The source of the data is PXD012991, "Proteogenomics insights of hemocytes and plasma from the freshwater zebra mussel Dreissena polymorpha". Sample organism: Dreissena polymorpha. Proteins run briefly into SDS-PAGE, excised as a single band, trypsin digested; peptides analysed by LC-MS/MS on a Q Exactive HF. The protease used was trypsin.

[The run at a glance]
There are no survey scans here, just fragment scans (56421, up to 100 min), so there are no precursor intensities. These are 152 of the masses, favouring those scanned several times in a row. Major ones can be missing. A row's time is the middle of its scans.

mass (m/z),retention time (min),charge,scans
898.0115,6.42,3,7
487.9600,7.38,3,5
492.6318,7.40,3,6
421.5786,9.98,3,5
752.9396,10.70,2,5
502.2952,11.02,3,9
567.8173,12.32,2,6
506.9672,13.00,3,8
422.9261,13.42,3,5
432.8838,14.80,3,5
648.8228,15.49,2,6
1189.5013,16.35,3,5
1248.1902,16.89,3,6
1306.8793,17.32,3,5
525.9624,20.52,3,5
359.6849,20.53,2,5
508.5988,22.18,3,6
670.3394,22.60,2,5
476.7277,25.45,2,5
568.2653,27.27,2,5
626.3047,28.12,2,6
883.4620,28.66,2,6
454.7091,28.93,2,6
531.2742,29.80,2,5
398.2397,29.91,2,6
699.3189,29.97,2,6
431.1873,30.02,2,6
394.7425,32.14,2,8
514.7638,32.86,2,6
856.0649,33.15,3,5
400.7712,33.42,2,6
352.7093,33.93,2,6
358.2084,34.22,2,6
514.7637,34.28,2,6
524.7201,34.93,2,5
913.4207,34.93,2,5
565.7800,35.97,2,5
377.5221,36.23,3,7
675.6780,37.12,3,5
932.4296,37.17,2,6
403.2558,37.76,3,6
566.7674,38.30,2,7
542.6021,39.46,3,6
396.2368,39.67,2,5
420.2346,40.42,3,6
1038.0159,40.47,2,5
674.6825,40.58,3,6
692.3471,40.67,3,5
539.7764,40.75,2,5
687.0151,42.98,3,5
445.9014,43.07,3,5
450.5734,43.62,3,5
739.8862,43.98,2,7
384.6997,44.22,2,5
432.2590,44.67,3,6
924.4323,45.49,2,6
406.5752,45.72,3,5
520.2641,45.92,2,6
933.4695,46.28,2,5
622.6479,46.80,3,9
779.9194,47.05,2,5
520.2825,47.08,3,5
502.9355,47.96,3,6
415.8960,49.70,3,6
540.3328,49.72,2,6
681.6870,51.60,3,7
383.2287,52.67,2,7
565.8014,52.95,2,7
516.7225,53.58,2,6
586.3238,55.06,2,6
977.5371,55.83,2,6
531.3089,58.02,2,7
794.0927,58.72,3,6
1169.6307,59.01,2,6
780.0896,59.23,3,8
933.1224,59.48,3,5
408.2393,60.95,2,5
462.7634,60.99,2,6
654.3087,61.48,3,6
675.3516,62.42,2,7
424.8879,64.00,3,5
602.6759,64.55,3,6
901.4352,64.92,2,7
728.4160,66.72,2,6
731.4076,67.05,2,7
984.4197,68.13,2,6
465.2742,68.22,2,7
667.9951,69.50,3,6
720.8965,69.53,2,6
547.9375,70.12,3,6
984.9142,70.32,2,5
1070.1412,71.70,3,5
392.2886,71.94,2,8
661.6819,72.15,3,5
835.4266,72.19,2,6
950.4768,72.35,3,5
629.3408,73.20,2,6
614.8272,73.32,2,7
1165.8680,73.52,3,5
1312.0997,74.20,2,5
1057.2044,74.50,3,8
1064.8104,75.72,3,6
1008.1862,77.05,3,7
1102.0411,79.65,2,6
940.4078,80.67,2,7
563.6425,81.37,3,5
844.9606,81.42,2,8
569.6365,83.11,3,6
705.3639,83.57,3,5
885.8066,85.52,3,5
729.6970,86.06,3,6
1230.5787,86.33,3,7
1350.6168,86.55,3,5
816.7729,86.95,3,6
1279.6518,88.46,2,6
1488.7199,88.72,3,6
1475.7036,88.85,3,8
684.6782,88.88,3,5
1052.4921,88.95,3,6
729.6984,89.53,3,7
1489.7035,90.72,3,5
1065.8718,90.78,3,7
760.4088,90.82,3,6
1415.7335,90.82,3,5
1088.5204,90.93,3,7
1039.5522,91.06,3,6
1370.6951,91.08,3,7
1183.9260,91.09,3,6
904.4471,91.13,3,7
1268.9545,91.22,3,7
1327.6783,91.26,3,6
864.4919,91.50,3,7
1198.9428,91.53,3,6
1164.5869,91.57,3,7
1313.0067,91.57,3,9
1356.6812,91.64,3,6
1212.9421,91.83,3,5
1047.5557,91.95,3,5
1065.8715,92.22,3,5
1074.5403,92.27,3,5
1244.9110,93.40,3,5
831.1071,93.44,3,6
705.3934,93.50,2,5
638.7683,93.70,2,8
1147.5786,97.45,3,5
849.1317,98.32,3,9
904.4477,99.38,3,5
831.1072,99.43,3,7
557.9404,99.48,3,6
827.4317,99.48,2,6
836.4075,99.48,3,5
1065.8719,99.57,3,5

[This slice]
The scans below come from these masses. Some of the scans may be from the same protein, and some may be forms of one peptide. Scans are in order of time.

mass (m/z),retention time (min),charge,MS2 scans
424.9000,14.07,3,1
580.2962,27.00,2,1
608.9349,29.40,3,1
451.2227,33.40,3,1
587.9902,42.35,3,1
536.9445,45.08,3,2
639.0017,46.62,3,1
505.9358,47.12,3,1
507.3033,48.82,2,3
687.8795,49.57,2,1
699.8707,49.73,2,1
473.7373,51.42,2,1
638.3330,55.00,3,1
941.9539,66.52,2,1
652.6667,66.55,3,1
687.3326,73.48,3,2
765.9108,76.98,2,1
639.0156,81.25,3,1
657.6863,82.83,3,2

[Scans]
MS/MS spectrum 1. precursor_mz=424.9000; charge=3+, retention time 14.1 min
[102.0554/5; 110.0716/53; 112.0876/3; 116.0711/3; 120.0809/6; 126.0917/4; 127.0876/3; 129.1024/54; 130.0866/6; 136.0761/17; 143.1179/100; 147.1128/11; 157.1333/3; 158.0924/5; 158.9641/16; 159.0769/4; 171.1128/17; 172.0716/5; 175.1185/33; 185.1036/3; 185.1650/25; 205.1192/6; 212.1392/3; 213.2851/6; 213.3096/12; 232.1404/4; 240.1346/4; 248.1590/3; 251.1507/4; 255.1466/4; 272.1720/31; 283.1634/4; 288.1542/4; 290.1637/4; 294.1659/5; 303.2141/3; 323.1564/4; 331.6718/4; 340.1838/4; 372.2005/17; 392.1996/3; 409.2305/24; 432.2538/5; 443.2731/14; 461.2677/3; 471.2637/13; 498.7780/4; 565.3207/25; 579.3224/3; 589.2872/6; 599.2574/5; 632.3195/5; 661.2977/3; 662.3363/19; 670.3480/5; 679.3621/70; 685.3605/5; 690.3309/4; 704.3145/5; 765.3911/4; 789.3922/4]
Fragment matches: 175.1185: y1, 303.2141: y2, 432.2538: y3, 579.3224: y4, 290.1637: y4^2, 765.3911: y6, 294.1659: b2, 565.3207: b5, 283.1634: b5^2, 158.0924: y1-17, 102.0554: immonium E, 110.0716: immonium H, 112.0876: immonium R-17, 120.0809: immonium F
Assignment: RHLTGEFEKR (0.99)
Source protein: GTP-binding nuclear protein (DPMN_015507, A0A9D4S683)

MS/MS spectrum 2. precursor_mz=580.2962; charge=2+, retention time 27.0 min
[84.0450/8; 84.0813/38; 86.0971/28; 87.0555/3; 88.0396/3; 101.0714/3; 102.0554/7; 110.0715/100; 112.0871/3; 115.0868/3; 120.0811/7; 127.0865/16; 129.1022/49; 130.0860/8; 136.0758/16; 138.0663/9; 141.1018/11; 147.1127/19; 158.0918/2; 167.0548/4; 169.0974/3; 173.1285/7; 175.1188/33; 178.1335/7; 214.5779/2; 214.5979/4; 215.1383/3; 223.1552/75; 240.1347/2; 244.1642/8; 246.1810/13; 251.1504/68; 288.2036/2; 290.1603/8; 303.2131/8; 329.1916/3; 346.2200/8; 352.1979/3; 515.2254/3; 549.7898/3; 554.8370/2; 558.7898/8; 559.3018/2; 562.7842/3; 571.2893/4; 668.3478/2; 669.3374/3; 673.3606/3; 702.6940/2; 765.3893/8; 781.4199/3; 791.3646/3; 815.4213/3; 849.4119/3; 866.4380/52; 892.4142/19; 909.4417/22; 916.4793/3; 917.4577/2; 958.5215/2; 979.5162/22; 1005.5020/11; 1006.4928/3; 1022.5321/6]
Fragment matches: 175.1188: y1, 346.2200: y2, 909.4417: y7, 1022.5321: y8, 251.1504: b2, 352.1979: b3, 158.0918: y1-17, 329.1916: y2-17, 791.3646: y6-17, 892.4142: y7-17, 1005.5020: y8-17, 223.1552: a2, 571.2893: p-18^2, 215.1383: LT internal, 84.0450: immonium E-18, 86.0971: immonium L/I, 102.0554: immonium E, 110.0715: immonium H, 112.0871: immonium R-17, 120.0811: immonium F
Assignment: HLTGEFEK(carb)R (0.90)
Source protein: GTP-binding nuclear protein (DPMN_015507, A0A9D4S683)

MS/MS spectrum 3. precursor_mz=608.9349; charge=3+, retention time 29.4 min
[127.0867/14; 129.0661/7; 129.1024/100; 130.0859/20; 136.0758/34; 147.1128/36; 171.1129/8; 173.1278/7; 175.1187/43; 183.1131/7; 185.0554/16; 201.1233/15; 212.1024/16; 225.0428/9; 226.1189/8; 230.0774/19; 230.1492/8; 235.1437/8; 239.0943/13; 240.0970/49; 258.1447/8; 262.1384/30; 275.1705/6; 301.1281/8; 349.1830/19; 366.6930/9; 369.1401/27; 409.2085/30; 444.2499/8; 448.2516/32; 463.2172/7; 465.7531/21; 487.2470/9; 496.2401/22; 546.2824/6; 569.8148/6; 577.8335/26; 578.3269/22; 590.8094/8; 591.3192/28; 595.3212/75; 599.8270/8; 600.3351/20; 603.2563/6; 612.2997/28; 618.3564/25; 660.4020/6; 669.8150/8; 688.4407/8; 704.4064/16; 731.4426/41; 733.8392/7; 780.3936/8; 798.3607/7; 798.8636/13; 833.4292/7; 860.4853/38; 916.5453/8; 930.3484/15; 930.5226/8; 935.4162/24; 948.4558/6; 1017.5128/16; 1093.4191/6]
Fragment matches: 175.1187: y1, 349.1830: y3, 448.2516: y4, 595.3212: y5, 366.6930: y6^2, 612.2997: y10^2, 669.8150: y11^2, 733.8392: y12^2, 798.3607: y13^2, 230.0774: b2, 930.3484: b8, 1093.4191: b9, 603.2563: p-17^3, 136.0758: immonium Y, 798.8636: y13^2 13C
Assignment: DNEQDGRDYHFVSSR (0.99)
Source protein: Uncharacterized protein (DPMN_134997, A0A9D4JFD7)

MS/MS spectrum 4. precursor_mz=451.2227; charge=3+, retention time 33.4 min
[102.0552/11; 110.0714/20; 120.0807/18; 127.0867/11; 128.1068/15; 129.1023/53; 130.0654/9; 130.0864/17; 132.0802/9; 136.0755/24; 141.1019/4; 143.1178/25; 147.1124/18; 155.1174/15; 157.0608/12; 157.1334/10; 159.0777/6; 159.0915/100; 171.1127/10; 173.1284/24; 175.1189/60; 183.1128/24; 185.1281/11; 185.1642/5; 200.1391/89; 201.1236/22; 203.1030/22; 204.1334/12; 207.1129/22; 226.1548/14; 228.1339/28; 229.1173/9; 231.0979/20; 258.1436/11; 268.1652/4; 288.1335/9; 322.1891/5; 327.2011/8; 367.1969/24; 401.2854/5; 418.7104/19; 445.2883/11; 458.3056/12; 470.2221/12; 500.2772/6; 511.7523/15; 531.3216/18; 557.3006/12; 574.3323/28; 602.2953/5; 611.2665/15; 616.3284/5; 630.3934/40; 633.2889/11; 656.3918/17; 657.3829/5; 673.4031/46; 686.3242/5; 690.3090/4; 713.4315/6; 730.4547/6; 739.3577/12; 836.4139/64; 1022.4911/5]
Fragment matches: 147.1124: y1, 204.1334: y2, 367.1969: y3, 611.2665: y5, 739.3577: y6, 836.4139: y7, 418.7104: y7^2, 1022.4911: y8, 511.7523: y8^2, 201.1236: b2, 129.1023: y1-18, 130.0864: y1-17, 183.1128: b2-18, 173.1284: a2, 470.2221: PKED internal, 633.2889: PKEDY internal, 690.3090: PKEDYG internal, 102.0552: immonium E, 136.0755: immonium Y, 159.0915: immonium W
Assignment: VTEWPKEDYGK (0.99)
Source protein: Actin-modulator (DPMN_118095, A0A9D4JQT0)

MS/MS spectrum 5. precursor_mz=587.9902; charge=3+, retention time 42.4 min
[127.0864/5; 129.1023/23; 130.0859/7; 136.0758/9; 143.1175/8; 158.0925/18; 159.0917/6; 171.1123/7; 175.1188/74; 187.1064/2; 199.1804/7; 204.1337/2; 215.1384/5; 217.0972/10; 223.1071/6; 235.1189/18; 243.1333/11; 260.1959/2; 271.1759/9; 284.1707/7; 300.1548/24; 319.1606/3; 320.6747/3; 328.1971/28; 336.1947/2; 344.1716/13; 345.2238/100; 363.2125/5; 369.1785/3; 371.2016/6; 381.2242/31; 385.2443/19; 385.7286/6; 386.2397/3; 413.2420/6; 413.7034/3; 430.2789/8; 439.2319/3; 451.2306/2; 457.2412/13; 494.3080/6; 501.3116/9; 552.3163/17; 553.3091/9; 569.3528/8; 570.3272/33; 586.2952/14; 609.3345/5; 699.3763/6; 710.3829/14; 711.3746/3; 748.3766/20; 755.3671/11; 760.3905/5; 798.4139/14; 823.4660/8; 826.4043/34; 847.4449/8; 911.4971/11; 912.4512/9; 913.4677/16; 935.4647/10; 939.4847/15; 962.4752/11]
Fragment matches: 284.1707: y2, 381.2242: y3, 494.3080: y4, 609.3345: y5, 710.3829: y6, 823.4660: y7, 371.2016: b3, 755.3671: b7, 826.4043: b8, 413.7034: b8^2, 939.4847: b9, 129.1023: y1-18, 130.0859: y1-17, 363.2125: y3-18, 451.2306: b4-17, 369.1785: b7-18^2, 798.4139: a8, 911.4971: a9
Assignment: VRDPETGAIITDIPHK (0.99)
Source protein: Uncharacterized protein (DPMN_037781, A0A9D4ME16)

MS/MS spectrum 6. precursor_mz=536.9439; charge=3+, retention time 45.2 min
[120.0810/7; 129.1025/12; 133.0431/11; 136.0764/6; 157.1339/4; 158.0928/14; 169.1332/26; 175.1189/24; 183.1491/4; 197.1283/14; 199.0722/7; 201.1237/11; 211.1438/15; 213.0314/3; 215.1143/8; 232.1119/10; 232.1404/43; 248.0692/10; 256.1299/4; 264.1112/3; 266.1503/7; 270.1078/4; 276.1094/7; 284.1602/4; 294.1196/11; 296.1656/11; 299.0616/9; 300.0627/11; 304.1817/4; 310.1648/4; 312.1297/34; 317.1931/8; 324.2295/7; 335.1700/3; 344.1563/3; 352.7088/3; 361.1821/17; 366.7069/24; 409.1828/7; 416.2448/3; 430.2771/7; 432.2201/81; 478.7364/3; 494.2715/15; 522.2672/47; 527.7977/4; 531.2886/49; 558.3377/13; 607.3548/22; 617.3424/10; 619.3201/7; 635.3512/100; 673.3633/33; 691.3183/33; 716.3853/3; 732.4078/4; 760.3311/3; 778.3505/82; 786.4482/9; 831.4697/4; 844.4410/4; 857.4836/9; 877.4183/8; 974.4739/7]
Fragment matches: 175.1189: y1, 232.1404: y2, 361.1821: y3, 432.2201: y4, 531.2886: y5, 266.1503: y5^2, 691.3183: y6, 778.3505: y7, 877.4183: y8, 974.4739: y9, 312.1297: b3, 409.1828: b4, 522.2672: b5, 635.3512: b6, 732.4078: b7, 366.7069: b7^2, 831.4697: b8, 158.0928: y1-17, 215.1143: y2-17, 344.1563: y3-17, 478.7364: y9-18^2, 294.1196: b3-18, 617.3424: b6-18, 494.2715: a5, 607.3548: a6, 169.1332: PV-28 internal, 183.1491: PL-28 internal, 197.1283: PV internal, 211.1438: PL internal, 248.0692: SC(cam) internal, 284.1602: PVS internal, 324.2295: PLI internal, 133.0431: immonium C(cam)
Assignment: SSHPLIPVSC(cam)VAEGR (0.99)
Source protein: Actin-modulator (DPMN_118095, A0A9D4JQT0)
Likely interfering peptide: ESAIDQLAAR, 2+, precursor 537.28. Ions: 317.1931: y3, 430.2771: y4, 558.3377: y5, 673.3633: y6, 786.4482: y7, 857.4836: y8

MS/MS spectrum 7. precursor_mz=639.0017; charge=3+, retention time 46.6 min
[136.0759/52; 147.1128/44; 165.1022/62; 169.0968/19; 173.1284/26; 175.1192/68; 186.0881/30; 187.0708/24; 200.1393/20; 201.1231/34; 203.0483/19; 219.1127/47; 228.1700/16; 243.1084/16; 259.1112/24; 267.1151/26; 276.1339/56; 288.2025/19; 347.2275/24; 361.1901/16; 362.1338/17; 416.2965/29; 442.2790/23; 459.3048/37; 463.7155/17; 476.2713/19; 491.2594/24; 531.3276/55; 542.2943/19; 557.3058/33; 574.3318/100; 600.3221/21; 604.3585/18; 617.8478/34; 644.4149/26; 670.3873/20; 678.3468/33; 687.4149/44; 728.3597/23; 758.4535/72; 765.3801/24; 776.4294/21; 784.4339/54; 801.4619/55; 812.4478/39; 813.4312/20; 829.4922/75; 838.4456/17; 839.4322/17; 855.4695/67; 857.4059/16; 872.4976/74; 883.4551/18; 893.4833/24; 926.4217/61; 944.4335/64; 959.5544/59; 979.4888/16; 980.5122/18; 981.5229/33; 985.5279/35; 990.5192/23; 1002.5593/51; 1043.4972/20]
Fragment matches: no assignments
Assignment: unidentified

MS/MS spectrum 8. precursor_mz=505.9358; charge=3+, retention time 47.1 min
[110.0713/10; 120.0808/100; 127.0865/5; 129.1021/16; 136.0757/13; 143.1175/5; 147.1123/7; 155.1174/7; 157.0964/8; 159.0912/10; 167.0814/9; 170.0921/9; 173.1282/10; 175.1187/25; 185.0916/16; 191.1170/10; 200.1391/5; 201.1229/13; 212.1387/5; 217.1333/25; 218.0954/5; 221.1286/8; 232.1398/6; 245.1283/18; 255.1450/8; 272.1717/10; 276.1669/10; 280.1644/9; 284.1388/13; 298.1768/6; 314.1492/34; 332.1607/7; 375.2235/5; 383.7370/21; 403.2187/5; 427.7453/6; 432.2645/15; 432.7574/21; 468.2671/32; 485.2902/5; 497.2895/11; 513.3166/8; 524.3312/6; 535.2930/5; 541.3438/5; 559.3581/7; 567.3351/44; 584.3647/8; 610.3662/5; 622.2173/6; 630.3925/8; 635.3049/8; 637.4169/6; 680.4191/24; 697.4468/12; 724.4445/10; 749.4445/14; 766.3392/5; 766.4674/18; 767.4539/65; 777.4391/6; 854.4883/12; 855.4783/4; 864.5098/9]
Fragment matches: 175.1187: y1, 559.3581: y5, 630.3925: y6, 767.4539: y7, 854.4883: y8, 427.7453: y8^2, 535.2930: y10^2, 541.3438: y5-18, 749.4445: y7-18, 375.2235: y7-18^2, 191.1170: a2, 110.0713: immonium H, 120.0808: immonium F
Assignment: FADISQSHAGTLLR (0.90)
Source protein: PDZ domain-containing protein (DPMN_078432, A0A9D4BQH5)

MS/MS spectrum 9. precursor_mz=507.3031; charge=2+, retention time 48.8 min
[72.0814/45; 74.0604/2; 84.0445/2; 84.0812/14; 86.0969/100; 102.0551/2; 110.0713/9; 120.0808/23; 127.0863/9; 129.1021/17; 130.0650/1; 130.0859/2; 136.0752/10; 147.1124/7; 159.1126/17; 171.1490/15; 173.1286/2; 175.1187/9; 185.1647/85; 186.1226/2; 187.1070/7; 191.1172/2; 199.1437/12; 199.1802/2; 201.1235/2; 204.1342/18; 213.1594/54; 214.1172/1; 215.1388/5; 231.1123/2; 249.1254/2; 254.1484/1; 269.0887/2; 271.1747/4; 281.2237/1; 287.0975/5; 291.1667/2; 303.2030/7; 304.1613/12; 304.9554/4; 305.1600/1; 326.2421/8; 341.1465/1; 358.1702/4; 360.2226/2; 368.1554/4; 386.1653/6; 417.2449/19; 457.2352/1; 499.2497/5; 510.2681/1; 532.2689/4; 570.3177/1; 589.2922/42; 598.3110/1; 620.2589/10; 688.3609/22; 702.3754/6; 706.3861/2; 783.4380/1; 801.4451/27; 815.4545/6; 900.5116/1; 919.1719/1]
Fragment matches: 147.1124: y1, 204.1342: y2, 303.2030: y3, 360.2226: y4, 417.2449: y5, 532.2689: y6, 589.2922: y7, 688.3609: y8, 801.4451: y9, 900.5116: y10, 213.1594: b2, 326.2421: b3, 129.1021: y1-18, 130.0859: y1-17, 186.1226: y2-18, 187.1070: y2-17, 783.4380: y9-18, 185.1647: a2, 214.1172: GGV internal, 287.0975: GDGG internal, 72.0814: immonium V, 84.0812: immonium K-17, 86.0969: immonium L/I
Assignment: LVLVGDGGVGK (0.99)
Source protein: GTP-binding nuclear protein (DPMN_015507, A0A9D4S683)

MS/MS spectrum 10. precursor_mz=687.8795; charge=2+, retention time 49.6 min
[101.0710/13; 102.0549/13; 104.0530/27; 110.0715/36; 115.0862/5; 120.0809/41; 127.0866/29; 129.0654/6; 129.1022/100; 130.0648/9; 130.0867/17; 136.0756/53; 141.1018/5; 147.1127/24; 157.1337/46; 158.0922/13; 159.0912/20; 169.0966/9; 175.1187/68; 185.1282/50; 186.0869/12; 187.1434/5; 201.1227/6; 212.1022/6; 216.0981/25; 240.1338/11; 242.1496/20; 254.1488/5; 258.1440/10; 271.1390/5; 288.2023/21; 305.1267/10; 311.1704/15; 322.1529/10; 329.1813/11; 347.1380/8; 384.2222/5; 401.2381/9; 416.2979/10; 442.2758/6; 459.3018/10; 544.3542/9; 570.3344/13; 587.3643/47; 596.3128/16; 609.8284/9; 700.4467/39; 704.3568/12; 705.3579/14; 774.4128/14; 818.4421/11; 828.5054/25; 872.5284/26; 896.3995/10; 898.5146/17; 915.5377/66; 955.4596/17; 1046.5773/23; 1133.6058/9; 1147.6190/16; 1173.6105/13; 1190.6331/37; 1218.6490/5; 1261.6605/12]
Fragment matches: 175.1187: y1, 288.2023: y2, 459.3018: y3, 587.3643: y4, 700.4467: y5, 828.5054: y6, 915.5377: y7, 1046.5773: y8, 1133.6058: y9, 1190.6331: y10, 1261.6605: y11, 185.1282: b2, 242.1496: b3, 329.1813: b4, 158.0922: y1-17, 442.2758: y3-17, 570.3344: y4-17, 898.5146: y7-17, 1173.6105: y10-17, 311.1704: b4-18, 157.1337: a2, 129.0654: AG internal, 216.0981: SQ internal, 347.1380: MSQ internal, 101.0710: immonium Q, 104.0530: immonium M
Assignment: IAGSMSQIQK(carb)LR (0.90)
Source protein: Uncharacterized protein (DPMN_018825, A0A9D4NHA9)

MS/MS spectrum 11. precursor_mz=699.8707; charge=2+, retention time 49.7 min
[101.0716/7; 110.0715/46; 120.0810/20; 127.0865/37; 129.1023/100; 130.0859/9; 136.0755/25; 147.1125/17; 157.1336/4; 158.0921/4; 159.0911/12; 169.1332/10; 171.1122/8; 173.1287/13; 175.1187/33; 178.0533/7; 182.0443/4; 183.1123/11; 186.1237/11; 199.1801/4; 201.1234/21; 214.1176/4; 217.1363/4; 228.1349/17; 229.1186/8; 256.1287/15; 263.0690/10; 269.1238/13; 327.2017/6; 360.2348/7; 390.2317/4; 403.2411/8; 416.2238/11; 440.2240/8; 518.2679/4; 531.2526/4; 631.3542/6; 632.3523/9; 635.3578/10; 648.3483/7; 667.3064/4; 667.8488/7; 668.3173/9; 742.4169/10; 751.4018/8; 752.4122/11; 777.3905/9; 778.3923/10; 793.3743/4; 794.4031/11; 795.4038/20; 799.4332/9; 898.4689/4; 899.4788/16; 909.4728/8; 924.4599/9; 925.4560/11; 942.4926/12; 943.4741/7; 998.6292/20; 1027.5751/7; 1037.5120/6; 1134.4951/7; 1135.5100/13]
Fragment matches: 147.1125: y1, 390.2317: y3, 799.4332: y6, 229.1186: b2, 129.1023: y1-18, 130.0859: y1-17, 201.1234: a2, 120.0810: immonium F, 136.0755: immonium Y
Assignment: LDGSNLVFYKDK (0.90)
Source protein: Uncharacterized protein (DPMN_018825, A0A9D4NHA9)

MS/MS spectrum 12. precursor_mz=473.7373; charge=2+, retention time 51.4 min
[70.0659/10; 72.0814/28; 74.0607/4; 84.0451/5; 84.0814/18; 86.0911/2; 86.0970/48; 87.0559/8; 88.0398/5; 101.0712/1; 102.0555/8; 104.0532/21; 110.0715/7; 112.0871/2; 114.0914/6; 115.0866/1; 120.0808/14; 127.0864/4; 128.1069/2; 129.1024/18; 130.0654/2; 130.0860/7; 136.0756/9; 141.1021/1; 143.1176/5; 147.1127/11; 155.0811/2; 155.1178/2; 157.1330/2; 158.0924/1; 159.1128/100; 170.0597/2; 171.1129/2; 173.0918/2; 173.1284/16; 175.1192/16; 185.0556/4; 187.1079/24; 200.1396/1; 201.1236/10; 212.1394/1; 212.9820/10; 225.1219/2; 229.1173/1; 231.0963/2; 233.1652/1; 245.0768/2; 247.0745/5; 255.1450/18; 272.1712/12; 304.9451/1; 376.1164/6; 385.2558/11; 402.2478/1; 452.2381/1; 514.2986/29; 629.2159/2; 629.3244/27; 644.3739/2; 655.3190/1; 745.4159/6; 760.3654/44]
Fragment matches: 175.1192: y1, 272.1712: y2, 385.2558: y3, 514.2986: y4, 629.3244: y5, 760.3654: y6, 187.1079: b2, 158.0924: y1-17, 255.1450: y2-17, 159.1128: a2, 245.0768: DE internal, 247.0745: MD internal, 376.1164: MDE internal, 70.0659: immonium P, 72.0814: immonium V, 84.0451: immonium E-18, 86.0970: immonium L/I, 88.0398: immonium D, 102.0555: immonium E, 104.0532: immonium M, 112.0871: immonium R-17
Assignment: SVMDELPR (0.99)
Source protein: Uncharacterized protein (DPMN_018825, A0A9D4NHA9)

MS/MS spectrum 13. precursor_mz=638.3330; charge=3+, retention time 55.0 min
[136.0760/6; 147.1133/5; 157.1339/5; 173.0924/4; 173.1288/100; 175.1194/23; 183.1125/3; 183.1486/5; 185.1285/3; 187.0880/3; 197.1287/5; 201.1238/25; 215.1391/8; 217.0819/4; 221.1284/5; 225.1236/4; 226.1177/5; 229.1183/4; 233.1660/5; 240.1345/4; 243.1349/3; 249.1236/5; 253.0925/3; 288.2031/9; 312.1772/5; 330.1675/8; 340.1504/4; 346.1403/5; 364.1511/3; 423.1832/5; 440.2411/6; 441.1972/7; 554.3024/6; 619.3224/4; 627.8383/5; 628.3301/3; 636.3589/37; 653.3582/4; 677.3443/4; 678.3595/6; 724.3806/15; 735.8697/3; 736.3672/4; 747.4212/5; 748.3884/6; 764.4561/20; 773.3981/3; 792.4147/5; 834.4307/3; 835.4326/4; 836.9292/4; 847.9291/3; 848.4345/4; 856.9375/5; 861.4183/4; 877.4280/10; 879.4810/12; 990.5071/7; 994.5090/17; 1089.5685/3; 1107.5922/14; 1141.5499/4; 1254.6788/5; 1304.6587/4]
Fragment matches: 175.1194: y1, 312.1772: y2, 440.2411: y3, 636.3589: y5, 764.4561: y6, 879.4810: y7, 994.5090: y8, 1107.5922: y9, 554.3024: y9^2, 627.8383: y10^2, 678.3595: y11^2, 735.8697: y12^2, 792.4147: y13^2, 856.9375: y14^2, 201.1238: b2, 330.1675: b3, 747.4212: y6-17, 847.9291: y14-18^2, 183.1125: b2-18, 861.4183: b15-17^2, 173.1288: a2, 197.1287: PV internal, 215.1391: EL-28 internal, 217.0819: DT internal, 221.1284: TF-28 internal, 225.1236: EL-18 internal, 229.1183: VE internal, 243.1349: EL internal, 249.1236: TF internal, 346.1403: DTF-18 internal, 364.1511: DTF internal, 736.3672: y12^2 13C, 848.4345: y14-18^2 13C
Assignment: TVELDTFLDDKPVQHR (0.99)
Source protein: Actin-modulator (DPMN_118095, A0A9D4JQT0)

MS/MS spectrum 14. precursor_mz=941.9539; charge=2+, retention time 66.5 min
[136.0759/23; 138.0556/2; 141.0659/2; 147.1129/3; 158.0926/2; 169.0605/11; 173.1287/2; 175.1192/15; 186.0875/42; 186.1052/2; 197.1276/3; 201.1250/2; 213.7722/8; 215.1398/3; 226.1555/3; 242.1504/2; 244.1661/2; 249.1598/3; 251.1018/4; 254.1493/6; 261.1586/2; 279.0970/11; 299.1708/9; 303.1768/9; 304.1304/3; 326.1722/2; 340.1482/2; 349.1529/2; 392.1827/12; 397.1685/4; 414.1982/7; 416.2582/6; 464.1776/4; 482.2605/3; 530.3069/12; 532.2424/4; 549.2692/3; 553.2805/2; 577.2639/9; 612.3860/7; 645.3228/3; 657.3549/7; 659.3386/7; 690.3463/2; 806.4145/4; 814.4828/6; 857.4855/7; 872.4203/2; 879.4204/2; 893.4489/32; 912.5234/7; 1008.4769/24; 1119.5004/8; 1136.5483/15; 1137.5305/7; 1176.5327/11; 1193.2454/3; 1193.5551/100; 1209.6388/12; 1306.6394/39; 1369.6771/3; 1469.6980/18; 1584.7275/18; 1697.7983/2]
Fragment matches: 175.1192: y1, 303.1768: y2, 416.2582: y3, 530.3069: y4, 659.3386: y5, 806.4145: y6, 893.4489: y7, 1008.4769: y8, 1193.5551: y10, 1306.6394: y11, 1469.6980: y12, 1584.7275: y13, 1697.7983: y14, 186.0875: b2, 299.1708: b3, 414.1982: b4, 577.2639: b5, 690.3463: b6, 1119.5004: y9-17, 1176.5327: y10-17, 169.0605: b2-17, 397.1685: b4-17, 158.0926: a2, 549.2692: a5, 242.1504: QI internal, 251.1018: DY-28 internal, 279.0970: DY internal, 392.1827: IDY internal, 136.0759: immonium Y
Assignment: GQIDYLGQDSFENIQR (0.99)
Source protein: Uncharacterized protein (DPMN_139757, A0A9D4G9K4)

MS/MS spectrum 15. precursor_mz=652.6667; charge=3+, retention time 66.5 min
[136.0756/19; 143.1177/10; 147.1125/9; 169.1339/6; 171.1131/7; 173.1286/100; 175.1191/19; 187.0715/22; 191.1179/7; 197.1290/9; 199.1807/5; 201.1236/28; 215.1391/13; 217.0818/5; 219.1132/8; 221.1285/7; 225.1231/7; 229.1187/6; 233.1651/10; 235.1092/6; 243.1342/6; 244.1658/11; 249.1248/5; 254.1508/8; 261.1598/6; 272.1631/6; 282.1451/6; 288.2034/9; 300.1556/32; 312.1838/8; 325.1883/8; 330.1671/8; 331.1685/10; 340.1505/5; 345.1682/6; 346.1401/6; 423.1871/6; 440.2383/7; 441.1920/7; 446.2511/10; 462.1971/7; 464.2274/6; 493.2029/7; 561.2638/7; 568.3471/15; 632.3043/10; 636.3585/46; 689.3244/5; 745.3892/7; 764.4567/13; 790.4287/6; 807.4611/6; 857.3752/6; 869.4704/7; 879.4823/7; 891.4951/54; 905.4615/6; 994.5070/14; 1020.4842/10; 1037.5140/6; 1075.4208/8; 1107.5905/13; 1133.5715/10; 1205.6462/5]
Fragment matches: no assignments
Assignment: no confident match

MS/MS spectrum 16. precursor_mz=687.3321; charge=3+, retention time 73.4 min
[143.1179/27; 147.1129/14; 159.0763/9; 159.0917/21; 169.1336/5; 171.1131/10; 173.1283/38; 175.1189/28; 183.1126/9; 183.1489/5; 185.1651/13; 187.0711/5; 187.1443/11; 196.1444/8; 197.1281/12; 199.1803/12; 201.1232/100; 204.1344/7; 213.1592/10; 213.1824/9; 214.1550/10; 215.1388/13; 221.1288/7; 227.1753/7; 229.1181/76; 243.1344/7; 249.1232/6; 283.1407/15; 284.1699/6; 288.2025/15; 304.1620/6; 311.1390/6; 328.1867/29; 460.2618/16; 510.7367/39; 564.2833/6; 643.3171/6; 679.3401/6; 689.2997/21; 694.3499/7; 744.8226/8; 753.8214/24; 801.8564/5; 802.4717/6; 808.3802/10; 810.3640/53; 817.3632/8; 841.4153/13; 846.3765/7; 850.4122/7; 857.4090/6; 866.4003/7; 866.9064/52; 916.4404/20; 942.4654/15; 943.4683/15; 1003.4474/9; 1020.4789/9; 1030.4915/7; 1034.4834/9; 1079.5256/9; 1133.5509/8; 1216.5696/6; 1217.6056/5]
Fragment matches: 175.1189: y1, 304.1620: y2, 460.2618: y3, 510.7367: y7^2, 689.2997: y10^2, 753.8214: y11^2, 810.3640: y12^2, 866.9064: y13^2, 916.4404: y14^2, 229.1181: b2, 328.1867: b3, 817.3632: y6-17, 1003.4474: y7-17, 744.8226: y11-18^2, 801.8564: y12-17^2, 201.1232: a2, 1030.4915: p^2, 185.1651: LV-28 internal, 199.1803: IL-28 internal, 213.1592: LV internal, 215.1388: LE-28 internal, 227.1753: IL internal, 243.1344: LE internal, 159.0917: immonium W
Assignment: DLVILENQDWMQDRER (0.99)
Source protein: DRBM domain-containing protein (DPMN_146025, A0A9D4J1Q6)

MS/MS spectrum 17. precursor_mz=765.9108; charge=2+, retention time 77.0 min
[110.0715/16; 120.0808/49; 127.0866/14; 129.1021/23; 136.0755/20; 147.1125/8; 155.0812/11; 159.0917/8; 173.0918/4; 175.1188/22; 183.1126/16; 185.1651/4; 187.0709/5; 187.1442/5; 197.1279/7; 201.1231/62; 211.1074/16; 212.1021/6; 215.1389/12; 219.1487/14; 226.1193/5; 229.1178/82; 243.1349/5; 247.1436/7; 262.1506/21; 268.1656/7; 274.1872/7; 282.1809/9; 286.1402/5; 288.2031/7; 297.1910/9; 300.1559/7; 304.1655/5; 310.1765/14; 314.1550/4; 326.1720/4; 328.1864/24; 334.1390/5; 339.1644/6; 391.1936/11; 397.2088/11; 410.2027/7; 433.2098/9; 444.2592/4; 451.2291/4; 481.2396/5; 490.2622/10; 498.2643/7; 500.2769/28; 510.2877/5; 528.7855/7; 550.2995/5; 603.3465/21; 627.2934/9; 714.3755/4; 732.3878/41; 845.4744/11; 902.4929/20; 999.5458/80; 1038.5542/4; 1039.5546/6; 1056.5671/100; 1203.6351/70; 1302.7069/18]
Fragment matches: 175.1188: y1, 262.1506: y2, 391.1936: y3, 490.2622: y4, 603.3465: y5, 732.3878: y6, 845.4744: y7, 902.4929: y8, 999.5458: y9, 500.2769: y9^2, 1056.5671: y10, 528.7855: y10^2, 1203.6351: y11, 1302.7069: y12, 229.1178: b2, 328.1864: b3, 714.3755: y6-18, 1038.5542: y10-18, 211.1074: b2-18, 310.1765: b3-18, 201.1231: a2, 127.0866: GP-28 internal, 155.0812: GP internal, 212.1021: GPG internal, 215.1389: IE-28 internal, 219.1487: VF-28 internal, 243.1349: IE internal, 247.1436: VF internal, 268.1656: PGI internal, 300.1559: GIE internal, 304.1655: VFG internal, 397.2088: PGIE internal, 510.2877: PGIEL internal, 120.0808: immonium F
Assignment: EVVFGPGIELVESR (0.99)
Source protein: DRBM domain-containing protein (DPMN_146025, A0A9D4J1Q6)

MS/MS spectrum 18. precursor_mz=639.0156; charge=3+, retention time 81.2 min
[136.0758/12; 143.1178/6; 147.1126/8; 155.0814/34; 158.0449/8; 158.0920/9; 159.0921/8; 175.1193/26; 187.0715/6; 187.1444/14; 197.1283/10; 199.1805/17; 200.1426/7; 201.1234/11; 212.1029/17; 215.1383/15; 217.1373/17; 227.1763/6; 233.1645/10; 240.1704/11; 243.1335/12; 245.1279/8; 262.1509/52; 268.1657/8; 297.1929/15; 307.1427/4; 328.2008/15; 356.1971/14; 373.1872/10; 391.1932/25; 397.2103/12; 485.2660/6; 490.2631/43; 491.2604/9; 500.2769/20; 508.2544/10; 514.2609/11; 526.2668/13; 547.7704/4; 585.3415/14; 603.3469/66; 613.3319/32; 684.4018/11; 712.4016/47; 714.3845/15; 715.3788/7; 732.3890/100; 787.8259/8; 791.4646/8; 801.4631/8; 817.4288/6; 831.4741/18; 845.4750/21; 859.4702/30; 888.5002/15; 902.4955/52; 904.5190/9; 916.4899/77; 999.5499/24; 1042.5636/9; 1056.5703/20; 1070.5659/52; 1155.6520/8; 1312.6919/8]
Compared with scan 17, this peptide measures about 384.22 Da heavier. Shared peaks include that scan's y4, y5, y6, y7, y8, y9, y9^2 and y10. Moved by the same mass: that scan's b2 to 613.3319 (b5 here), b3 to 712.4016 (b6 here).
Fragment matches: 175.1193: y1, 262.1509: y2, 391.1932: y3, 490.2631: y4, 603.3469: y5, 732.3890: y6, 845.4750: y7, 902.4955: y8, 999.5499: y9, 500.2769: y9^2, 1056.5703: y10, 514.2609: b4, 613.3319: b5, 712.4016: b6, 859.4702: b7, 916.4899: b8, 1070.5659: b10, 1312.6919: b12, 158.0920: y1-17, 245.1279: y2-17, 373.1872: y3-18, 585.3415: y5-18, 714.3845: y6-18, 201.1234: a2, 684.4018: a6, 831.4741: a7, 888.5002: a8, 1042.5636: a10, 155.0814: GP internal, 212.1029: GPG internal, 215.1383: IE-28 internal, 243.1335: IE internal, 268.1657: PGI internal, 397.2103: PGIE internal
Assignment: DLREVVFGPGIELVESR (0.99)
Source protein: DRBM domain-containing protein (DPMN_146025, A0A9D4J1Q6)

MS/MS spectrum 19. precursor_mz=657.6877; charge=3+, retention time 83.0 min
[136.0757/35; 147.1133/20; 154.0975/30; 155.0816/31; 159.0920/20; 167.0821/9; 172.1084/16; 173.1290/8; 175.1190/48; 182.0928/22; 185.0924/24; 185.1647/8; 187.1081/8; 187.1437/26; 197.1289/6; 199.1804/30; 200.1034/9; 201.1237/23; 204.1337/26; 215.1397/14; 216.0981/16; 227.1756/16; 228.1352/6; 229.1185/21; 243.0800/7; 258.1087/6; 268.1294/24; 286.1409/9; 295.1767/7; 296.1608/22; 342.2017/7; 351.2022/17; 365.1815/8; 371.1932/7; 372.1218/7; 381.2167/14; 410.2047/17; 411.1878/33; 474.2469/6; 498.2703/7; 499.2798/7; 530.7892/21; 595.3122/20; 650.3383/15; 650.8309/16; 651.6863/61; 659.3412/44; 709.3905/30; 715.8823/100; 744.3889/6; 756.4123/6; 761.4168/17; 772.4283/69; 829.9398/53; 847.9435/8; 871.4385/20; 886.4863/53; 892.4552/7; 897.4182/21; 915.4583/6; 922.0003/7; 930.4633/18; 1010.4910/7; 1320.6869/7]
Fragment matches: 175.1190: y1, 381.2167: y6^2, 474.2469: y8^2, 530.7892: y9^2, 595.3122: y10^2, 659.3412: y11^2, 715.8823: y12^2, 772.4283: y13^2, 829.9398: y14^2, 886.4863: y15^2, 922.0003: y16^2, 200.1034: b2, 930.4633: y8-17, 650.3383: y11-18^2, 650.8309: y11-17^2, 182.0928: b2-18, 295.1767: b3-18, 296.1608: b3-17, 410.2047: b4-18, 411.1878: b4-17, 172.1084: a2, 651.6863: p-18^3, 187.1437: TL-28 internal, 197.1289: TL-18 internal, 199.1804: IL-28 internal, 201.1237: LD-28 internal, 215.1397: TL internal, 227.1756: IL internal, 229.1185: LD internal, 258.1087: QE internal, 342.2017: LDI internal, 371.1932: LQE internal
Assignment: QALDILQELGETLESRR (0.99)
Source protein: Uncharacterized protein (DPMN_109812, A0A9D4KBR0)

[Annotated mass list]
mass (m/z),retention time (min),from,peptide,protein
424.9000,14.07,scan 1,RHLTGEFEKR,GTP-binding nuclear protein (A0A9D4S683)
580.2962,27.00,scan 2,HLTGEFEK(carb)R,GTP-binding nuclear protein (A0A9D4S683)
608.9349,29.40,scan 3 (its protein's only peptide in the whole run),DNEQDGRDYHFVSSR,Uncharacterized protein (A0A9D4JFD7) (rests on one peptide)
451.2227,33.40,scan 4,VTEWPKEDYGK,Actin-modulator (A0A9D4JQT0)
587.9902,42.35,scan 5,VRDPETGAIITDIPHK,Uncharacterized protein (A0A9D4ME16)
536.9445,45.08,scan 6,SSHPLIPVSC(cam)VAEGR,Actin-modulator (A0A9D4JQT0)
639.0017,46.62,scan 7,no label,-
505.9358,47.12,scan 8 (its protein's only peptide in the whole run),FADISQSHAGTLLR,PDZ domain-containing protein (A0A9D4BQH5) (rests on one peptide)
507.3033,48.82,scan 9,LVLVGDGGVGK,GTP-binding nuclear protein (A0A9D4S683)
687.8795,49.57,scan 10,IAGSMSQIQK(carb)LR,Uncharacterized protein (A0A9D4NHA9)
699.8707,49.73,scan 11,LDGSNLVFYKDK,Uncharacterized protein (A0A9D4NHA9)
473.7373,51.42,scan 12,SVMDELPR,Uncharacterized protein (A0A9D4NHA9)
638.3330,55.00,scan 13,TVELDTFLDDKPVQHR,Actin-modulator (A0A9D4JQT0)
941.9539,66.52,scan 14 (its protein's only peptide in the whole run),GQIDYLGQDSFENIQR,Uncharacterized protein (A0A9D4G9K4) (rests on one peptide)
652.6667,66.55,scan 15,no label,-
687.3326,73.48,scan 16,DLVILENQDWMQDRER,DRBM domain-containing protein (A0A9D4J1Q6)
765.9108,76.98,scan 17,EVVFGPGIELVESR,DRBM domain-containing protein (A0A9D4J1Q6)
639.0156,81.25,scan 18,DLREVVFGPGIELVESR,DRBM domain-containing protein (A0A9D4J1Q6)
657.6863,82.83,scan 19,QALDILQELGETLESRR,Uncharacterized protein (A0A9D4KBR0)

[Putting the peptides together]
- Scans 1, 2 and 9: 3 peptides of GTP-binding nuclear protein (DPMN_015507, A0A9D4S683). These scans cover residues 10-20 and 26-35 of its 213 residues.
- Scans 4, 6 and 13: 3 peptides of Actin-modulator (DPMN_118095, A0A9D4JQT0). These scans cover residues 58-68, 113-128 and 341-355 of its 367 residues.
- Scans 10, 11 and 12: 3 peptides of Uncharacterized protein (DPMN_018825, A0A9D4NHA9). These scans cover residues 24-35, 197-208 and 271-278 of its 351 residues.
- Scans 16, 17 and 18: 3 peptides of DRBM domain-containing protein (DPMN_146025, A0A9D4J1Q6). These scans cover residues 645-660 and 796-812 of its 898 residues.